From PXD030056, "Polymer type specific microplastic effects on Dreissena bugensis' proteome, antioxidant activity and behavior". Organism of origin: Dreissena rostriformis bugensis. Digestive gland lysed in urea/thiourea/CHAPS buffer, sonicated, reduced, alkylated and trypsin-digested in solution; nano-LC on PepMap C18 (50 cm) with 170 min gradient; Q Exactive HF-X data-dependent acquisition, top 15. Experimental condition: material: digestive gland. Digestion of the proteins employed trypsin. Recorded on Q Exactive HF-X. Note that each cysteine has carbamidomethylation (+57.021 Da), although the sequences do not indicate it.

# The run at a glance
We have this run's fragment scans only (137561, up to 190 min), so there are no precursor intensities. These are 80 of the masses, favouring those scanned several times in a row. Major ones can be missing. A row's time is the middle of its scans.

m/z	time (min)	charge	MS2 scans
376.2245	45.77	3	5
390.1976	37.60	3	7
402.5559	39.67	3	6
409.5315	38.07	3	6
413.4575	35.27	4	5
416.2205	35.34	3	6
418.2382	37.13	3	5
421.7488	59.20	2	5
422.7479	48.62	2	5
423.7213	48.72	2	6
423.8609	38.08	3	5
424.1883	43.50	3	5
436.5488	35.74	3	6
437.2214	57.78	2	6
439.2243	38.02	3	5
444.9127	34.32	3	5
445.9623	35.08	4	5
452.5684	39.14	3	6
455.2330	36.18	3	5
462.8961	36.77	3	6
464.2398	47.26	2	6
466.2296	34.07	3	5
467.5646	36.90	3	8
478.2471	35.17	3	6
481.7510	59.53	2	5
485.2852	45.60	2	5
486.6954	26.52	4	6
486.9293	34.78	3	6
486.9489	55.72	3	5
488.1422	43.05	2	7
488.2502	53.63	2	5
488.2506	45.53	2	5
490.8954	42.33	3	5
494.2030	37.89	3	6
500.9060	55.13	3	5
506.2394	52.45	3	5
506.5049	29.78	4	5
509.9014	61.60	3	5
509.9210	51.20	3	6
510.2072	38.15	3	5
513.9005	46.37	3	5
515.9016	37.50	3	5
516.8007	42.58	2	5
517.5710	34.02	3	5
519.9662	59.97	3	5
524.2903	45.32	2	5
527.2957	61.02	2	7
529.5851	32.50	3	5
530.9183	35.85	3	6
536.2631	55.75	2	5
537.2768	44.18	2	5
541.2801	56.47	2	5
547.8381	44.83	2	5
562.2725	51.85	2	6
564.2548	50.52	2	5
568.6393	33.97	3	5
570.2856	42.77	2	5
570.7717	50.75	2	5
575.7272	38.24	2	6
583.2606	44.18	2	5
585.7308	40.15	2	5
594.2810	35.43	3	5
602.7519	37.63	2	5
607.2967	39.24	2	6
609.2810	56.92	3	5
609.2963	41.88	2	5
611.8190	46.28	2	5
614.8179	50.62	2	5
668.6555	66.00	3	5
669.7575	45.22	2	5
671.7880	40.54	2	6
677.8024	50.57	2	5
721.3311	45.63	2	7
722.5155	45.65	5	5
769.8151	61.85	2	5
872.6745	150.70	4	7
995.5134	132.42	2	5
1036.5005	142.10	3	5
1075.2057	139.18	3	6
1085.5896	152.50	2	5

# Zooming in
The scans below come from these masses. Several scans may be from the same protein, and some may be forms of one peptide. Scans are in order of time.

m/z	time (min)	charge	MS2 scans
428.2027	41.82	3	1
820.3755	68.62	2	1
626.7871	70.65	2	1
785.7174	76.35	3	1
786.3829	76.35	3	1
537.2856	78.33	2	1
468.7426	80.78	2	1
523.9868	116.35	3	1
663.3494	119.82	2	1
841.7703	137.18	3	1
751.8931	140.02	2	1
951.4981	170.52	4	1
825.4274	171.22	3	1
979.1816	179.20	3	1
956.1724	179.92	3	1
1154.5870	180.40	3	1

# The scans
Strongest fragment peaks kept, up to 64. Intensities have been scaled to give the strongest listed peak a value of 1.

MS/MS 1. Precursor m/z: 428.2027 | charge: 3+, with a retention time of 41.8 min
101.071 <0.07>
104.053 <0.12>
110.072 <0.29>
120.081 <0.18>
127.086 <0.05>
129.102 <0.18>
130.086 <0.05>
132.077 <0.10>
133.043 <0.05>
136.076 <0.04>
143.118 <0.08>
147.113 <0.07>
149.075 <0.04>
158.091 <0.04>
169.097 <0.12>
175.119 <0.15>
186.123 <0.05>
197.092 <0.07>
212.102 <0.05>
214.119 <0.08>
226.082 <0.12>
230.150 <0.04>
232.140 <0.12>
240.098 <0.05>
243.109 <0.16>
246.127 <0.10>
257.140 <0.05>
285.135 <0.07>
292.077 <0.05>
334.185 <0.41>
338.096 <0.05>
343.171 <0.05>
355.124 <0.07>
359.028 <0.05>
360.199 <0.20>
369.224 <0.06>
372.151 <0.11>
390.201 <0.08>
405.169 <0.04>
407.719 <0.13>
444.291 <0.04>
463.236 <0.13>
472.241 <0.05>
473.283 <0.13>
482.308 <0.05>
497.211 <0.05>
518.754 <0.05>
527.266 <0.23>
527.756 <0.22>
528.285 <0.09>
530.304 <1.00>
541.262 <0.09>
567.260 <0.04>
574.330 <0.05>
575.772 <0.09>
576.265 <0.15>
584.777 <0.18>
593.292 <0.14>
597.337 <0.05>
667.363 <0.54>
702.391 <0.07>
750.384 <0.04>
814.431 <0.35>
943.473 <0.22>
Peptide: MCLQCDVTKK
Posterior probability: 0.35
Other possibilities: none close
From: AAA+ ATPase domain-containing protein (DPMN_000577, A0A9D4MFM2, Dreissena polymorpha), if the peptide is right
Annotated peaks: 147.113 y1, 750.384 y6, 292.077 b2, 405.169 b3, 129.102 y1-H2O, 130.086 y1-NH3, 101.071 imm. Q, 104.053 imm. M, 133.043 imm. C(cam)
Probably co-isolated: VNQEFHGIQGR, 3+, precursor 428.89. Ions: 175.119 y1, 214.119 b2, 232.140 y2, 360.199 y3, 473.283 y4, 530.304 y5, 667.363 y6, 814.431 y7, 943.473 y8

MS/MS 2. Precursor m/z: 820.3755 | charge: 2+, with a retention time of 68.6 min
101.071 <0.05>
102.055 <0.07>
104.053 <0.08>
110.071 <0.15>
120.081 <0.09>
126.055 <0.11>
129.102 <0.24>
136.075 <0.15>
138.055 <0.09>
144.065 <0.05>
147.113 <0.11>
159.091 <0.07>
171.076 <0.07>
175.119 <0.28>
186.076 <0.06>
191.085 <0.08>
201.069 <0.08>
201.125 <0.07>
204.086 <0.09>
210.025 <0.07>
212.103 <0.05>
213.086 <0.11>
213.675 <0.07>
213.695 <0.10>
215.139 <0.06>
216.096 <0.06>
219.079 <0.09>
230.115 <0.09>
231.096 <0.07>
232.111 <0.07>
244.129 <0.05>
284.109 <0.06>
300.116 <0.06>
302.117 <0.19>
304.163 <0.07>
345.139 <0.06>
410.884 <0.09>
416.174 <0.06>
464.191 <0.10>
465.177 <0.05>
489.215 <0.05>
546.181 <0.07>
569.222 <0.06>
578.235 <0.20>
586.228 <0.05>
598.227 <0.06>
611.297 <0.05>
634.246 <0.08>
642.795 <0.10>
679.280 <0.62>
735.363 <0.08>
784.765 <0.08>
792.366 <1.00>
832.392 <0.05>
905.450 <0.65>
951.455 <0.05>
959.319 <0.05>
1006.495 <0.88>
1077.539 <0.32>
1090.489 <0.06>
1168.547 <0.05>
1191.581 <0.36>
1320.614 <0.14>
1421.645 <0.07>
Peptide: MSTENATILTNCER
Posterior probability: 0.99
Other possibilities: none close
From: AAA+ ATPase domain-containing protein (DPMN_000577, A0A9D4MFM2, Dreissena polymorpha)
Annotated peaks: 175.119 y1, 304.163 y2, 464.191 y3, 578.235 y4, 679.280 y5, 792.366 y6, 905.450 y7, 1006.495 y8, 1077.539 y9, 1191.581 y10, 1320.614 y11, 1421.645 y12, 219.079 b2, 634.246 b6, 201.069 b2-H2O, 302.117 b3-H2O, 546.181 b5-NH3, 191.085 a2, 213.086 internal TE-H2O, 215.139 internal TI, 216.096 internal TN, 231.096 internal TE, 345.139 internal TEN, 416.174 internal TENA, 489.215 internal LTNC, 102.055 imm. E, 104.053 imm. M

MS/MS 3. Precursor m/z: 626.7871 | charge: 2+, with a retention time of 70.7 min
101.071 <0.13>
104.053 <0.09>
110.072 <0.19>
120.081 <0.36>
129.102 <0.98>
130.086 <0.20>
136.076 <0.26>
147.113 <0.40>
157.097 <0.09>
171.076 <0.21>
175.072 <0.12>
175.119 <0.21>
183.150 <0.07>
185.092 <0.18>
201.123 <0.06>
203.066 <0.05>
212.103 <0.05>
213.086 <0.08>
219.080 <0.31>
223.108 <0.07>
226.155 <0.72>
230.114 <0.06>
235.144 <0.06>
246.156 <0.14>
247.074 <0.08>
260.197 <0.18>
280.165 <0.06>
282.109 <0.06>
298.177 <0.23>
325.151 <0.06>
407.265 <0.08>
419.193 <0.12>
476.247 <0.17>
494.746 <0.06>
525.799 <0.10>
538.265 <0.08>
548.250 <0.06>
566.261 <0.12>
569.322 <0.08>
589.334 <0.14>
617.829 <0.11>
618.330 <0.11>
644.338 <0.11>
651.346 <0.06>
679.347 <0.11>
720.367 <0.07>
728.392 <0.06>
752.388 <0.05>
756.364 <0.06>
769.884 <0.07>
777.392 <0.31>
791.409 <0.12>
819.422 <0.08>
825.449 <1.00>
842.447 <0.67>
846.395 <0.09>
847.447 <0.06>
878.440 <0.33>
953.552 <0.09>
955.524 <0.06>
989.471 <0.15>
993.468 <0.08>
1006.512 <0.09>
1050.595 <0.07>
Peptide: DMQTGMITEAR
Posterior probability: 0.99
Other possibilities: none close
From: AAA+ ATPase domain-containing protein (DPMN_000577, A0A9D4MFM2, Dreissena polymorpha)
Annotated peaks: 175.119 y1, 246.156 y2, 476.247 y4, 589.334 y5, 720.367 y6, 777.392 y7, 878.440 y8, 1006.512 y9, 247.074 b2, 989.471 y9-NH3, 494.746 y9-H2O^2+, 219.080 a2, 101.071 imm. Q, 104.053 imm. M

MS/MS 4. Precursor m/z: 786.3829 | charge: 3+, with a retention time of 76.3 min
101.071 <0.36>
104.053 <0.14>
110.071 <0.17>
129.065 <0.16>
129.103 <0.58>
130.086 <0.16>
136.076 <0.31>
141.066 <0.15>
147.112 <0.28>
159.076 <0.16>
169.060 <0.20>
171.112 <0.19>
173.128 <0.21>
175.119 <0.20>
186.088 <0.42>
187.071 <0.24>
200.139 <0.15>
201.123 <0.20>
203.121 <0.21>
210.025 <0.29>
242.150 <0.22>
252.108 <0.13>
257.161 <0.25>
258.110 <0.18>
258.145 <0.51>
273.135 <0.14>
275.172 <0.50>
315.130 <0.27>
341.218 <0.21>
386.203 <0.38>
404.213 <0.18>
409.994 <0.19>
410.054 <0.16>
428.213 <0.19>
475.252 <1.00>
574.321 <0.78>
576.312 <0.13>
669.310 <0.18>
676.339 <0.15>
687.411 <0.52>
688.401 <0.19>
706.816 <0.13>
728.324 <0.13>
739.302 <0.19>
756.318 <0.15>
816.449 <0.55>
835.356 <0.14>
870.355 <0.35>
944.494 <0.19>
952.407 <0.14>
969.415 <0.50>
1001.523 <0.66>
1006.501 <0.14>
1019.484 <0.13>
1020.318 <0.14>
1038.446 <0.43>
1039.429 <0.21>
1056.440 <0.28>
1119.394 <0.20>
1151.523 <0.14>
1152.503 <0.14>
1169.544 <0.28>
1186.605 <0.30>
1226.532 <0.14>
Peptide: ADNGNFHNVSLGQGQEIVAEQK isolated at M+2
Posterior probability: 0.99
Other possibilities: none close
From: AAA+ ATPase domain-containing protein (DPMN_000577, A0A9D4MFM2, Dreissena polymorpha)
Annotated peaks: 147.112 y1, 275.172 y2, 404.213 y3, 475.252 y4, 574.321 y5, 687.411 y6, 816.449 y7, 944.494 y8, 1001.523 y9, 1186.605 y11, 187.071 b2, 756.318 b7, 870.355 b8, 969.415 b9, 1056.440 b10, 1169.544 b11, 1226.532 b12, 129.103 y1-H2O, 130.086 y1-NH3, 257.161 y2-H2O, 258.145 y2-NH3, 386.203 y3-H2O, 1019.484 y19-NH3^2+, 169.060 b2-H2O, 952.407 b9-NH3, 1038.446 b10-H2O, 1039.429 b10-NH3, 1151.523 b11-H2O, 1152.503 b11-NH3, 669.310 b13-NH3^2+, 159.076 a2, 171.112 internal LG, 173.128 internal SL-CO, 186.088 internal GQ, 201.123 internal SL, 252.108 internal HN, 258.110 internal QE, 315.130 internal GQE, 428.213 internal GQEI, 101.071 imm. Q, 110.071 imm. H

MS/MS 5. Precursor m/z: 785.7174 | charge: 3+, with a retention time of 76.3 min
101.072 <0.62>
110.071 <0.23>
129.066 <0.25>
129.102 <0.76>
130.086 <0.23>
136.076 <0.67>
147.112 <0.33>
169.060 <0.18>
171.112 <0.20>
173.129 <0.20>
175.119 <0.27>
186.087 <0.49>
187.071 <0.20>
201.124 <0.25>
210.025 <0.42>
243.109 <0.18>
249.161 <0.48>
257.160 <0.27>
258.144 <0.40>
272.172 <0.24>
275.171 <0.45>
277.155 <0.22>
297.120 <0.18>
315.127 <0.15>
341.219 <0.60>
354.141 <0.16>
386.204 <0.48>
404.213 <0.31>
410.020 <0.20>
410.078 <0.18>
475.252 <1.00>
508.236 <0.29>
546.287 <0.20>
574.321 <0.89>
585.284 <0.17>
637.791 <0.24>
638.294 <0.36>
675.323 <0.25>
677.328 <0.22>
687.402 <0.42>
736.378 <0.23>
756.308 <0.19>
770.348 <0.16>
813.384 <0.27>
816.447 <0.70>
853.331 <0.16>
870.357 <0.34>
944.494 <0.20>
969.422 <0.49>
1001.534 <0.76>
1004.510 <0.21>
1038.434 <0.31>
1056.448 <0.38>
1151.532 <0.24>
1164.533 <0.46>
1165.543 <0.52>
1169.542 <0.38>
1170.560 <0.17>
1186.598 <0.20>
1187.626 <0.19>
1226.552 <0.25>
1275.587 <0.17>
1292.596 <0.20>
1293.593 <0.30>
Peptide: ADNGNFHNVSLGQGQEIVAEQK
Posterior probability: 0.99
Other possibilities: none close
From: AAA+ ATPase domain-containing protein (DPMN_000577, A0A9D4MFM2, Dreissena polymorpha)
Annotated peaks: 147.112 y1, 275.171 y2, 404.213 y3, 475.252 y4, 574.321 y5, 687.402 y6, 816.447 y7, 944.494 y8, 1001.534 y9, 1186.598 y11, 187.071 b2, 756.308 b7, 870.357 b8, 969.422 b9, 1056.448 b10, 1169.542 b11, 1226.552 b12, 770.348 b15^2+, 129.102 y1-H2O, 130.086 y1-NH3, 257.160 y2-H2O, 258.144 y2-NH3, 386.204 y3-H2O, 585.284 y11-NH3^2+, 169.060 b2-H2O, 853.331 b8-NH3, 1038.434 b10-H2O, 1151.532 b11-H2O, 171.112 internal LG, 173.129 internal SL-CO, 186.087 internal GQ, 201.124 internal SL, 243.109 internal GQG, 297.120 internal GQE-H2O, 315.127 internal GQE, 101.072 imm. Q, 110.071 imm. H

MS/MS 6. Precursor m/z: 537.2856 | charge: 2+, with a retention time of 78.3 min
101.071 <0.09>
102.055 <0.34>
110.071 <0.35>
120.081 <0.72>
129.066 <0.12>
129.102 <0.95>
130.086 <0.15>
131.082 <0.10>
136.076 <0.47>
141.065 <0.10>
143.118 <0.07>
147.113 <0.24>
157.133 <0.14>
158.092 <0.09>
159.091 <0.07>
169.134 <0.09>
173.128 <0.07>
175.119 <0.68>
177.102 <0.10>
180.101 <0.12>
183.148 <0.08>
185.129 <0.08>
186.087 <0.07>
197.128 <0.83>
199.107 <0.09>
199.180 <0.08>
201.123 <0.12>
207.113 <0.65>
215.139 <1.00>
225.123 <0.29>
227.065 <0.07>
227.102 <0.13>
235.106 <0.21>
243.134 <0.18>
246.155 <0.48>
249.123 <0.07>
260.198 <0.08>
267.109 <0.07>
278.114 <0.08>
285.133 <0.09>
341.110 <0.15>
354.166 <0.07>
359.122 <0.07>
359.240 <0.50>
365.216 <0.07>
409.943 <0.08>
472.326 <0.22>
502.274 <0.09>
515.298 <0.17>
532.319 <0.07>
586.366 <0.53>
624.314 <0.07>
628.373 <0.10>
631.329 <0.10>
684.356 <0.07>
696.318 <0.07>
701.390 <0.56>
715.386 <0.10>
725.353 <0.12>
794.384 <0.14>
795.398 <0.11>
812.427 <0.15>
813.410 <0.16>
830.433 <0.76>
Peptide: ELEDNLLAR isolated at M+1
Posterior probability: 0.99
Other possibilities: none close
From: AAA+ ATPase domain-containing protein (DPMN_000577, A0A9D4MFM2, Dreissena polymorpha)
Annotated peaks: 175.119 y1, 246.155 y2, 359.240 y3, 472.326 y4, 586.366 y5, 701.390 y6, 830.433 y7, 243.134 b2, 158.092 y1-NH3, 812.427 y7-H2O, 813.410 y7-NH3, 225.123 b2-H2O, 354.166 b3-H2O, 696.318 b6-H2O, 102.055 a1, 215.139 a2, 157.133 internal LA-CO, 185.129 internal LA, 341.110 internal EDN-H2O, 359.122 internal EDN

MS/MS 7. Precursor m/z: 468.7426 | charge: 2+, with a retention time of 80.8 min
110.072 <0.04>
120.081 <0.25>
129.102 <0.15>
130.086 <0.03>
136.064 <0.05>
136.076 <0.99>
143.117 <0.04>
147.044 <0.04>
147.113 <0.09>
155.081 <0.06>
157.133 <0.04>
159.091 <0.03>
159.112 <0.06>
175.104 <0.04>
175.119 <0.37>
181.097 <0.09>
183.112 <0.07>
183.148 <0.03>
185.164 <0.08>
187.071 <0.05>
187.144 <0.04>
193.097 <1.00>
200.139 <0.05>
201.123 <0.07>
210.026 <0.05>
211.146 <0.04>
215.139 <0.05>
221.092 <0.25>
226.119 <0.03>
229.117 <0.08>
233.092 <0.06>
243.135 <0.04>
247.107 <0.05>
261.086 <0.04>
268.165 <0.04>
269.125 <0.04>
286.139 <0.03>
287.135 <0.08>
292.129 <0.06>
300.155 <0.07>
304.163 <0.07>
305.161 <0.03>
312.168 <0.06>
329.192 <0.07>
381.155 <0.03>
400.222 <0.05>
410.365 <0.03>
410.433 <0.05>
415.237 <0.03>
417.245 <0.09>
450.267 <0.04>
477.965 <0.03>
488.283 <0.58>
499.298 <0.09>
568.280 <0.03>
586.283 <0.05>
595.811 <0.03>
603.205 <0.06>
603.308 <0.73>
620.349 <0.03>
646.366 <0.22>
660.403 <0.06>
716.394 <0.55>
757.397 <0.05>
Peptide: GYLDAIER
Posterior probability: 0.99
Other possibilities: none close
From: AAA+ ATPase domain-containing protein (DPMN_000577, A0A9D4MFM2, Dreissena polymorpha)
Annotated peaks: 175.119 y1, 304.163 y2, 417.245 y3, 488.283 y4, 603.308 y5, 716.394 y6, 221.092 b2, 287.135 y2-NH3, 400.222 y3-NH3, 586.283 y5-NH3, 193.097 a2, 187.071 internal DA, 201.123 internal LD-CO, 215.139 internal IE-CO, 229.117 internal LD, 243.135 internal IE, 300.155 internal LDA, 136.076 imm. Y

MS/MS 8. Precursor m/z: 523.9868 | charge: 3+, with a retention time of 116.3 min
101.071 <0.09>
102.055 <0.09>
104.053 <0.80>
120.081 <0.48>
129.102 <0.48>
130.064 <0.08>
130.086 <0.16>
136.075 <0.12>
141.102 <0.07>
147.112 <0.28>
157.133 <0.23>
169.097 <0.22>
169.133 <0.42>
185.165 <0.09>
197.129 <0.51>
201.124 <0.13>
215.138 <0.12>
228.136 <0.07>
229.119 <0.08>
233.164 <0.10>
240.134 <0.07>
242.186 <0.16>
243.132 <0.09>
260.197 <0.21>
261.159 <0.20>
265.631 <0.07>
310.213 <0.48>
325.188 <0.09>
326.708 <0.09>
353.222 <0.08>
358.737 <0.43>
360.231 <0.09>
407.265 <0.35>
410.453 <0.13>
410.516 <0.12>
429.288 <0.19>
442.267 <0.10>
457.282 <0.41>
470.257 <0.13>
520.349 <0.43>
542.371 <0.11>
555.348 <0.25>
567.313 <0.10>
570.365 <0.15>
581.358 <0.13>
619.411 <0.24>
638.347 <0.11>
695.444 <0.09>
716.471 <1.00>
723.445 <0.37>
Peptide: LKELAPAMPVIFLK
Posterior probability: 0.99
Other possibilities: none close
From: AAA+ ATPase domain-containing protein (DPMN_000577, A0A9D4MFM2, Dreissena polymorpha)
Annotated peaks: 147.112 y1, 260.197 y2, 407.265 y3, 520.349 y4, 619.411 y5, 310.213 y5^2+, 716.471 y6, 358.737 y6^2+, 242.186 b2, 555.348 b5, 326.708 b6^2+, 723.445 b7, 129.102 y1-H2O, 130.086 y1-NH3, 353.222 b3-H2O, 695.444 a7, 141.102 internal AP-CO, 169.097 internal AP, 169.133 internal PV-CO, 197.129 internal PV, 215.138 internal EL-CO, 233.164 internal IF-CO, 240.134 internal APA, 243.132 internal EL, 261.159 internal IF, 360.231 internal VIF, 442.267 internal KELA, 457.282 internal PVIF, 570.365 internal PVIFL, 102.055 imm. E, 104.053 imm. M, 120.081 imm. F

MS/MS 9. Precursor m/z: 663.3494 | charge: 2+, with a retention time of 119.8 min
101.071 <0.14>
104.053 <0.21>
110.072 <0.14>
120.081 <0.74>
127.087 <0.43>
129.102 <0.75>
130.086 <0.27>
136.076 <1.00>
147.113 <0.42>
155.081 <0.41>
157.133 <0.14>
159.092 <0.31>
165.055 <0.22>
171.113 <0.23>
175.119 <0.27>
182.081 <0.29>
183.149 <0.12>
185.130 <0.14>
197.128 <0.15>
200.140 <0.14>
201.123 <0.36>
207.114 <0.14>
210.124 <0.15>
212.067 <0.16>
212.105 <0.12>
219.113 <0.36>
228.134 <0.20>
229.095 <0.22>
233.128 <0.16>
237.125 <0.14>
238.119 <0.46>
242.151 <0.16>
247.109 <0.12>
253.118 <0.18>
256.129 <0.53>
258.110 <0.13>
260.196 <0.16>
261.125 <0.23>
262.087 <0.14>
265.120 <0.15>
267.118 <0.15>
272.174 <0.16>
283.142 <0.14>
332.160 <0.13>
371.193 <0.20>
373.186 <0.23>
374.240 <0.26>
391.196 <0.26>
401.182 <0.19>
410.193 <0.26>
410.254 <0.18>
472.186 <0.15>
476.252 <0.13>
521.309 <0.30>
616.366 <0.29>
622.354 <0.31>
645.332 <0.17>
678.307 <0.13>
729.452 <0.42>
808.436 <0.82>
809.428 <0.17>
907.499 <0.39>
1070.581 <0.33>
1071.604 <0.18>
Peptide: GPTYVWTFNLK
Posterior probability: 0.99
Other possibilities: none close
From: AAA+ ATPase domain-containing protein (DPMN_000577, A0A9D4MFM2, Dreissena polymorpha)
Annotated peaks: 147.113 y1, 260.196 y2, 374.240 y3, 521.309 y4, 622.354 y5, 808.436 y6, 907.499 y7, 155.081 b2, 256.129 b3, 129.102 y1-H2O, 130.086 y1-NH3, 238.119 b3-H2O, 401.182 b4-H2O, 127.087 a2, 228.134 a3, 237.125 internal TY-CO, 247.109 internal TY-H2O, 265.120 internal TY, 476.252 internal TFNL, 120.081 imm. F, 136.076 imm. Y, 159.092 imm. W

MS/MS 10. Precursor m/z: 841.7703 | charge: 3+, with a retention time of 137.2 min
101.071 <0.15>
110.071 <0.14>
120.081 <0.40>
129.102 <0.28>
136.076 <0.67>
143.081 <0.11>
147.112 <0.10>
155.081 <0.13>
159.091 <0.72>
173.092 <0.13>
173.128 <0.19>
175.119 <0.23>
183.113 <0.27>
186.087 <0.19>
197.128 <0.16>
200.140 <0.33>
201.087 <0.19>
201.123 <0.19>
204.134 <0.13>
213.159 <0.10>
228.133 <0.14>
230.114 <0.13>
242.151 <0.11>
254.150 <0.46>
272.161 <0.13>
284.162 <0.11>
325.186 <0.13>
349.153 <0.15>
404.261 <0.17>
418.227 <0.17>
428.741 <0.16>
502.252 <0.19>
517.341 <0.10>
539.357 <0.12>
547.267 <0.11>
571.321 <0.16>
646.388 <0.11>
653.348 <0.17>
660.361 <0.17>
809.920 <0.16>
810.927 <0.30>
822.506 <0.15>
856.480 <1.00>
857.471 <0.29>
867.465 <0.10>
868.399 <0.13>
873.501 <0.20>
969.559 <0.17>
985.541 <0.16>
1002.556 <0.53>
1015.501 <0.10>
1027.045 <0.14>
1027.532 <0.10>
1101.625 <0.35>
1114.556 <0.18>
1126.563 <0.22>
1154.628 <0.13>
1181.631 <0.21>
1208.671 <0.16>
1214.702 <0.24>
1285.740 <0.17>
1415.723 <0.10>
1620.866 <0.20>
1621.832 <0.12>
Peptide: LSAAEGNFLGDYALVENLEITKR
Posterior probability: 0.99
Other possibilities: none close
From: AAA+ ATPase domain-containing protein (DPMN_000577, A0A9D4MFM2, Dreissena polymorpha)
Annotated peaks: 175.119 y1, 404.261 y3, 517.341 y4, 646.388 y5, 873.501 y7, 1002.556 y8, 1101.625 y9, 1214.702 y10, 1285.740 y11, 1620.866 y14, 810.927 y14^2+, 867.465 y15^2+, 1126.563 y20^2+, 201.123 b2, 272.161 b3, 856.480 y7-NH3, 428.741 y7-NH3^2+, 985.541 y8-NH3, 183.113 b2-H2O, 254.150 b3-H2O, 325.186 b4-H2O, 173.128 a2, 143.081 internal AA, 173.092 internal AE-CO, 200.140 internal NL-CO, 201.087 internal AE, 213.159 internal LV, 228.133 internal NL, 230.114 internal SAA, 120.081 imm. F, 136.076 imm. Y

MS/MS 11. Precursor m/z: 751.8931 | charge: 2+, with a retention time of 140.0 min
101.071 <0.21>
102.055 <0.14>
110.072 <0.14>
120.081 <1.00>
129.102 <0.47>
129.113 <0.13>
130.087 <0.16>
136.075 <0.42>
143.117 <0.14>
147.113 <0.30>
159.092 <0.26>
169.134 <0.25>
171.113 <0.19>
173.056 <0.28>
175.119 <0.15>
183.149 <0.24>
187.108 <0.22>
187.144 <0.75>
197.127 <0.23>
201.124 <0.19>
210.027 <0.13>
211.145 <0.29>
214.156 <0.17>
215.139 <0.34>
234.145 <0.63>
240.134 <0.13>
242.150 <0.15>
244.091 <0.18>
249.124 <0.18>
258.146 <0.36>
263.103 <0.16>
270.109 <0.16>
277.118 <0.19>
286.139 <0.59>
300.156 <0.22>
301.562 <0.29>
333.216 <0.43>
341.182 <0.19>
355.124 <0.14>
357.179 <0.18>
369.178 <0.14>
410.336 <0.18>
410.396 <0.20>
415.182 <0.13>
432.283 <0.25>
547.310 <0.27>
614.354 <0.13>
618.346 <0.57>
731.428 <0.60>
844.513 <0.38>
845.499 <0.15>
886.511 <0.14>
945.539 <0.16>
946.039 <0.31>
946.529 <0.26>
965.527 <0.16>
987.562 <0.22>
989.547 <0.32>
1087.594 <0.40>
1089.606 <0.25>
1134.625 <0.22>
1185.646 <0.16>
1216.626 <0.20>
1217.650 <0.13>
Peptide: DGLEDQLLADVVSK isolated at M+1
Posterior probability: 0.99
Other possibilities: none close
From: AAA+ ATPase domain-containing protein (DPMN_000577, A0A9D4MFM2, Dreissena polymorpha)
Annotated peaks: 147.113 y1, 234.145 y2, 333.216 y3, 432.283 y4, 547.310 y5, 618.346 y6, 731.428 y7, 844.513 y8, 1087.594 y10, 1216.626 y11, 173.056 b2, 286.139 b3, 415.182 b4, 129.102 y1-H2O, 130.087 y1-NH3, 258.146 a3, 300.156 internal GLE, 357.179 internal DQL, 101.071 imm. Q, 102.055 imm. E

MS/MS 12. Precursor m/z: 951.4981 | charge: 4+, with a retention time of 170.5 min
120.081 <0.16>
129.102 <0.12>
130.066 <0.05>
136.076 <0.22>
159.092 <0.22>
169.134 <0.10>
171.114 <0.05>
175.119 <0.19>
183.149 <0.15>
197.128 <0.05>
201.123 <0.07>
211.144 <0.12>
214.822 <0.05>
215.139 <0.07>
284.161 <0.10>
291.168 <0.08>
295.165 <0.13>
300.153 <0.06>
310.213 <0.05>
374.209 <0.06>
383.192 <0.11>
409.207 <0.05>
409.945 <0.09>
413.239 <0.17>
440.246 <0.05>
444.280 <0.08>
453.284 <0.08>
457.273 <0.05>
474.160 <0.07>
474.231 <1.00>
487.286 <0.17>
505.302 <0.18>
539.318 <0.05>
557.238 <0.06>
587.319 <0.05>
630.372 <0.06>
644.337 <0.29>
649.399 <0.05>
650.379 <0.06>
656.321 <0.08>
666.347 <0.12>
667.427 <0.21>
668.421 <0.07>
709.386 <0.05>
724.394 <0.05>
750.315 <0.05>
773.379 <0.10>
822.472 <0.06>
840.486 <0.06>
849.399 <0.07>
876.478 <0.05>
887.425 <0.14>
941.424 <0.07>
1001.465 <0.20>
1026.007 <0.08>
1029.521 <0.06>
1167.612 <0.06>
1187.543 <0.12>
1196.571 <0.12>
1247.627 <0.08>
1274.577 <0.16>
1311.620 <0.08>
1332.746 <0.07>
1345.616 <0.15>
Peptide: TLKNPIPVSPGLDPLSLLTDDATVASWNNEGLPSDR
Posterior probability: 0.90
Other possibilities: none close
From: AAA+ ATPase domain-containing protein (DPMN_000577, A0A9D4MFM2, Dreissena polymorpha)
Annotated peaks: 175.119 y1, 474.231 y4, 587.319 y5, 644.337 y6, 773.379 y7, 887.425 y8, 1001.465 y9, 1187.543 y10, 1274.577 y11, 1345.616 y12, 215.139 b2, 457.273 b4, 1332.746 b13, 197.128 b2-H2O, 440.246 b4-NH3, 649.399 b6-H2O, 171.114 internal GL, 183.149 internal PI-CO, 201.123 internal LS, 211.144 internal PI, 284.161 internal PVS, 300.153 internal EGL, 310.213 internal IPV, 383.192 internal PGLD, 453.284 internal LKNP, 159.092 imm. W

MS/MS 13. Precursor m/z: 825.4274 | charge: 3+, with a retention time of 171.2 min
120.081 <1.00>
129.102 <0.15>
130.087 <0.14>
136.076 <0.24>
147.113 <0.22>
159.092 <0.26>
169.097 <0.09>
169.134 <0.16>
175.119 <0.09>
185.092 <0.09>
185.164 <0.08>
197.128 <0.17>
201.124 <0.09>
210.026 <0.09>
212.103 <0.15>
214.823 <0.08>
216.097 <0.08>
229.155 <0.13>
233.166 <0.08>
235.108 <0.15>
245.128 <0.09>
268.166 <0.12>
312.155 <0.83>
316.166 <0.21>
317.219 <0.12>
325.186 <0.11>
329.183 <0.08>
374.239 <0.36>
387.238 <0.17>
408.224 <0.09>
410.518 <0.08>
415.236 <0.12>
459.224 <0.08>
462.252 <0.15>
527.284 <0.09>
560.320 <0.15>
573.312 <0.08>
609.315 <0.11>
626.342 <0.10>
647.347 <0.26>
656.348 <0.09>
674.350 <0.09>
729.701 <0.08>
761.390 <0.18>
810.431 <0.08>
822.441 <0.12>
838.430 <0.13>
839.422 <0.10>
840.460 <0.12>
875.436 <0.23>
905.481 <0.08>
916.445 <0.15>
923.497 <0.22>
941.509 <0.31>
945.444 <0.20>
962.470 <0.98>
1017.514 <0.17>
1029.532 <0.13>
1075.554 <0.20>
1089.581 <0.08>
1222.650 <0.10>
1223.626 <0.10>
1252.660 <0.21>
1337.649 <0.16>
Peptide: FPAVPNLTTPVDFLSNNSWGGIK
Posterior probability: 0.99
Other possibilities: none close
From: AAA+ ATPase domain-containing protein (DPMN_000577, A0A9D4MFM2, Dreissena polymorpha)
Annotated peaks: 147.113 y1, 317.219 y3, 374.239 y4, 560.320 y5, 647.347 y6, 761.390 y7, 875.436 y8, 962.470 y9, 1075.554 y10, 1337.649 y12, 245.128 b2, 316.166 b3, 415.236 b4, 840.460 b8, 941.509 b9, 1252.660 b12, 129.102 y1-H2O, 130.087 y1-NH3, 945.444 y9-NH3, 923.497 b9-H2O, 387.238 a4, 169.097 internal PA, 169.134 internal VP-CO, 197.128 internal VP, 201.124 internal LS, 212.103 internal PN, 268.166 internal PAV, 312.155 internal PVD, 325.186 internal PNL, 329.183 internal NLT, 459.224 internal PVDF, 527.284 internal PNLTT, 120.081 imm. F, 159.092 imm. W

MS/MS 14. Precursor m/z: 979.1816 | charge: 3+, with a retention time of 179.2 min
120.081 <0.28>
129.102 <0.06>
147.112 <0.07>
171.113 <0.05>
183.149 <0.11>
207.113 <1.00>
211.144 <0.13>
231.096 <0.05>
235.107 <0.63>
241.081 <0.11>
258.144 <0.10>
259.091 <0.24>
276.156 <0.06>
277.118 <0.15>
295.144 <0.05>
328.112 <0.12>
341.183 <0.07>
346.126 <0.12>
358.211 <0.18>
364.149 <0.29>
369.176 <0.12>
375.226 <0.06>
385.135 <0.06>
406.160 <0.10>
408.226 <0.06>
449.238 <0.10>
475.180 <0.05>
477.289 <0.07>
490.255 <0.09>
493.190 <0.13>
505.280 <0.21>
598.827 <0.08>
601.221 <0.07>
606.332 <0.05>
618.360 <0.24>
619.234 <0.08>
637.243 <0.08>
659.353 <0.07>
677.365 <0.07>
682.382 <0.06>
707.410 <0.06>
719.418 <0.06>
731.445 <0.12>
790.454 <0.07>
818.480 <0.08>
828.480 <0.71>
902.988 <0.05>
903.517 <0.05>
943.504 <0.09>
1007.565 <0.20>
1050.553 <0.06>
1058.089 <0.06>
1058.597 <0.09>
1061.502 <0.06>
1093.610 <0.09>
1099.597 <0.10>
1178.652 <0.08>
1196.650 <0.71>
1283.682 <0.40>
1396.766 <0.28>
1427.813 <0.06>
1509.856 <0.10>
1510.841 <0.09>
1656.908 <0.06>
Peptide: SFEESGIATPIFFILSPGVDPLKDVEK
Posterior probability: 0.99
Other possibilities: none close
From: AAA+ ATPase domain-containing protein (DPMN_000577, A0A9D4MFM2, Dreissena polymorpha)
Annotated peaks: 147.112 y1, 276.156 y2, 375.226 y3, 490.255 y4, 828.480 y7, 943.504 y8, 1099.597 y10, 1196.650 y11, 598.827 y11^2+, 1283.682 y12, 1396.766 y13, 1509.856 y14, 1656.908 y15, 1007.565 y18^2+, 1058.089 y19^2+, 1093.610 y20^2+, 1178.652 y22^2+, 235.107 b2, 364.149 b3, 493.190 b4, 637.243 b6, 129.102 y1-H2O, 258.144 y2-H2O, 475.180 b4-H2O, 619.234 b6-H2O, 207.113 a2, 171.113 internal GI, 183.149 internal PI-CO, 211.144 internal PI, 231.096 internal EE-CO, 241.081 internal EE-H2O, 259.091 internal EE, 277.118 internal FE, 295.144 internal FF, 328.112 internal EES-H2O, 341.183 internal SPGV, 346.126 internal EES, 358.211 internal PIF, 369.176 internal PGVD, 406.160 internal FEE, 408.226 internal IFF, 505.280 internal PIFF, 618.360 internal PIFFI, 731.445 internal PIFFIL, 120.081 imm. F, 1058.597 y19^2+ isotope

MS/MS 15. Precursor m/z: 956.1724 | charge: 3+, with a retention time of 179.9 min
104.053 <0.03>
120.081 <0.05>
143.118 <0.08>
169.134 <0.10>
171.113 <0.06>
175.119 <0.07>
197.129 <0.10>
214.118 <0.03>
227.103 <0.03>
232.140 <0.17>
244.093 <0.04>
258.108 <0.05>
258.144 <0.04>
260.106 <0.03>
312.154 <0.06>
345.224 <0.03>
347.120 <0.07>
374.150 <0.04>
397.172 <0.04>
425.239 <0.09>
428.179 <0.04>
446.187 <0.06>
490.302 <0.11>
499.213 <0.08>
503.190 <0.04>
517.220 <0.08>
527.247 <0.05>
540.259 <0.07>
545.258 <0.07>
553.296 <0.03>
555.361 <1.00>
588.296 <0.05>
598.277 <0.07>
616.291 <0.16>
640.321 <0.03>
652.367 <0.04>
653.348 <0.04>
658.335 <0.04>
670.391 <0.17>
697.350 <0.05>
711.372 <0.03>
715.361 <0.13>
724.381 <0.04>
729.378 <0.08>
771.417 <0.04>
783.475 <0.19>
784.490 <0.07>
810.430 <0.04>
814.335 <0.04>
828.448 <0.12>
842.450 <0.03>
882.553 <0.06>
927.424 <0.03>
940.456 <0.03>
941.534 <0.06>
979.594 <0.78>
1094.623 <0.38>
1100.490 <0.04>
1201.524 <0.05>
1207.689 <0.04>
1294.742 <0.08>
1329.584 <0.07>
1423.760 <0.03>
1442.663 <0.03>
Peptide: AVSSGDVVLIENMQESIDPVLDPLIGR
Posterior probability: 0.90
Other possibilities: none close
From: AAA+ ATPase domain-containing protein (DPMN_000577, A0A9D4MFM2, Dreissena polymorpha)
Annotated peaks: 175.119 y1, 232.140 y2, 345.224 y3, 555.361 y5, 670.391 y6, 783.475 y7, 882.553 y8, 979.594 y9, 490.302 y9^2+, 1094.623 y10, 1207.689 y11, 1294.742 y12, 1423.760 y13, 171.113 b2, 258.144 b3, 517.220 b6, 616.291 b7, 715.361 b8, 828.448 b9, 941.534 b10, 652.367 y6-H2O, 499.213 b6-H2O, 598.277 b7-H2O, 697.350 b8-H2O, 810.430 b9-H2O, 143.118 a2, 588.296 a7, 169.134 internal PV-CO, 197.129 internal PV, 244.093 internal EN, 258.108 internal QE, 260.106 internal MQ, 312.154 internal DPV, 347.120 internal SSGD, 374.150 internal NMQ, 425.239 internal IDPV, 503.190 internal ENMQ, 104.053 imm. M

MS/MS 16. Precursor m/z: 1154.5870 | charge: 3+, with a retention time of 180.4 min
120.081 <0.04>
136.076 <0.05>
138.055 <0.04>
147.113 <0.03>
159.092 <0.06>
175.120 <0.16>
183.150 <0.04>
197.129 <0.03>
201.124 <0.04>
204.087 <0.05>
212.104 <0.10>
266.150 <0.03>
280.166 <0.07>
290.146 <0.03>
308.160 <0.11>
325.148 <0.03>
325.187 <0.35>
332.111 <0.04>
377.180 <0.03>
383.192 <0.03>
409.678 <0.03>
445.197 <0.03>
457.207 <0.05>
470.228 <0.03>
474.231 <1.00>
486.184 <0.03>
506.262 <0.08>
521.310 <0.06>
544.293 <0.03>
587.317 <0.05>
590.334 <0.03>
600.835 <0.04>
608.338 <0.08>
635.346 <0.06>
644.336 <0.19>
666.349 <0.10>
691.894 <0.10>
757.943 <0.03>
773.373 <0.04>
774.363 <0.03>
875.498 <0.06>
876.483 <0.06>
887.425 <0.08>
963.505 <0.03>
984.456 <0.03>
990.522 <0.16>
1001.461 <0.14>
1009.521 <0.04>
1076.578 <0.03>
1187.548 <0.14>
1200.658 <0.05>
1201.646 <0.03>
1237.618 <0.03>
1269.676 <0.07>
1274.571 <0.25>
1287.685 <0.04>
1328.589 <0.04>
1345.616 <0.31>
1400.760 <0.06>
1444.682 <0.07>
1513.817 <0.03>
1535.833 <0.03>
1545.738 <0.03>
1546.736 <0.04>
Peptide: NPIPVSPGLDPLSLLTDDATVASWNNEGLPSDR isolated at M+1
Posterior probability: 0.99
Other possibilities: none close
From: AAA+ ATPase domain-containing protein (DPMN_000577, A0A9D4MFM2, Dreissena polymorpha)
Annotated peaks: 175.120 y1, 290.146 y2, 377.180 y3, 474.231 y4, 587.317 y5, 644.336 y6, 773.373 y7, 887.425 y8, 1001.461 y9, 1187.548 y10, 1274.571 y11, 1345.616 y12, 1444.682 y13, 1545.738 y14, 212.104 b2, 325.187 b3, 521.310 b5, 608.338 b6, 875.498 b9, 990.522 b10, 1200.658 b12, 1287.685 b13, 1400.760 b14, 457.207 y4-NH3, 984.456 y9-NH3, 1328.589 y12-NH3, 308.160 b3-NH3, 590.334 b6-H2O, 1269.676 b13-H2O, 197.129 internal PV, 201.124 internal LS, 332.111 internal TDD, 383.192 internal PGLD, 159.092 imm. W, 1546.736 y14 isotope

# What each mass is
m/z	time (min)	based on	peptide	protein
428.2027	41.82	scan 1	MCLQCDVTKK (only a guess)	AAA+ ATPase domain-containing protein (A0A9D4MFM2), if the peptide is right
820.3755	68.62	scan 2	MSTENATILTNCER	AAA+ ATPase domain-containing protein (A0A9D4MFM2)
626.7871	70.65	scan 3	DMQTGMITEAR	AAA+ ATPase domain-containing protein (A0A9D4MFM2)
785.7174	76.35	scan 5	ADNGNFHNVSLGQGQEIVAEQK	AAA+ ATPase domain-containing protein (A0A9D4MFM2)
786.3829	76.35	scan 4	ADNGNFHNVSLGQGQEIVAEQK isolated at M+2	AAA+ ATPase domain-containing protein (A0A9D4MFM2)
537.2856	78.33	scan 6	ELEDNLLAR isolated at M+1	AAA+ ATPase domain-containing protein (A0A9D4MFM2)
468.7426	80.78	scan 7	GYLDAIER	AAA+ ATPase domain-containing protein (A0A9D4MFM2)
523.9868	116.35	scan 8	LKELAPAMPVIFLK	AAA+ ATPase domain-containing protein (A0A9D4MFM2)
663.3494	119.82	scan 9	GPTYVWTFNLK	AAA+ ATPase domain-containing protein (A0A9D4MFM2)
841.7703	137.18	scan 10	LSAAEGNFLGDYALVENLEITKR	AAA+ ATPase domain-containing protein (A0A9D4MFM2)
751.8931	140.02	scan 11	DGLEDQLLADVVSK isolated at M+1	AAA+ ATPase domain-containing protein (A0A9D4MFM2)
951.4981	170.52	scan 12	TLKNPIPVSPGLDPLSLLTDDATVASWNNEGLPSDR	AAA+ ATPase domain-containing protein (A0A9D4MFM2)
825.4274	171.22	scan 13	FPAVPNLTTPVDFLSNNSWGGIK	AAA+ ATPase domain-containing protein (A0A9D4MFM2)
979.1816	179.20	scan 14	SFEESGIATPIFFILSPGVDPLKDVEK	AAA+ ATPase domain-containing protein (A0A9D4MFM2)
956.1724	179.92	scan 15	AVSSGDVVLIENMQESIDPVLDPLIGR	AAA+ ATPase domain-containing protein (A0A9D4MFM2)
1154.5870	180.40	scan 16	NPIPVSPGLDPLSLLTDDATVASWNNEGLPSDR isolated at M+1	AAA+ ATPase domain-containing protein (A0A9D4MFM2)

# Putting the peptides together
- Scans 2, 3, 4, 5, 6, 7, 8, 9, 10, 11, 12, 13, 14, 15 and 16: 14 peptides of AAA+ ATPase domain-containing protein (DPMN_000577, A0A9D4MFM2, Dreissena polymorpha). These scans cover residues 3002-3051, 3083-3117, 3170-3183, 3208-3239, 3370-3392, 3479-3505, 3514-3535, 4001-4025 and 4049-4059 of its 4078 residues. Scan 1 may belong here too.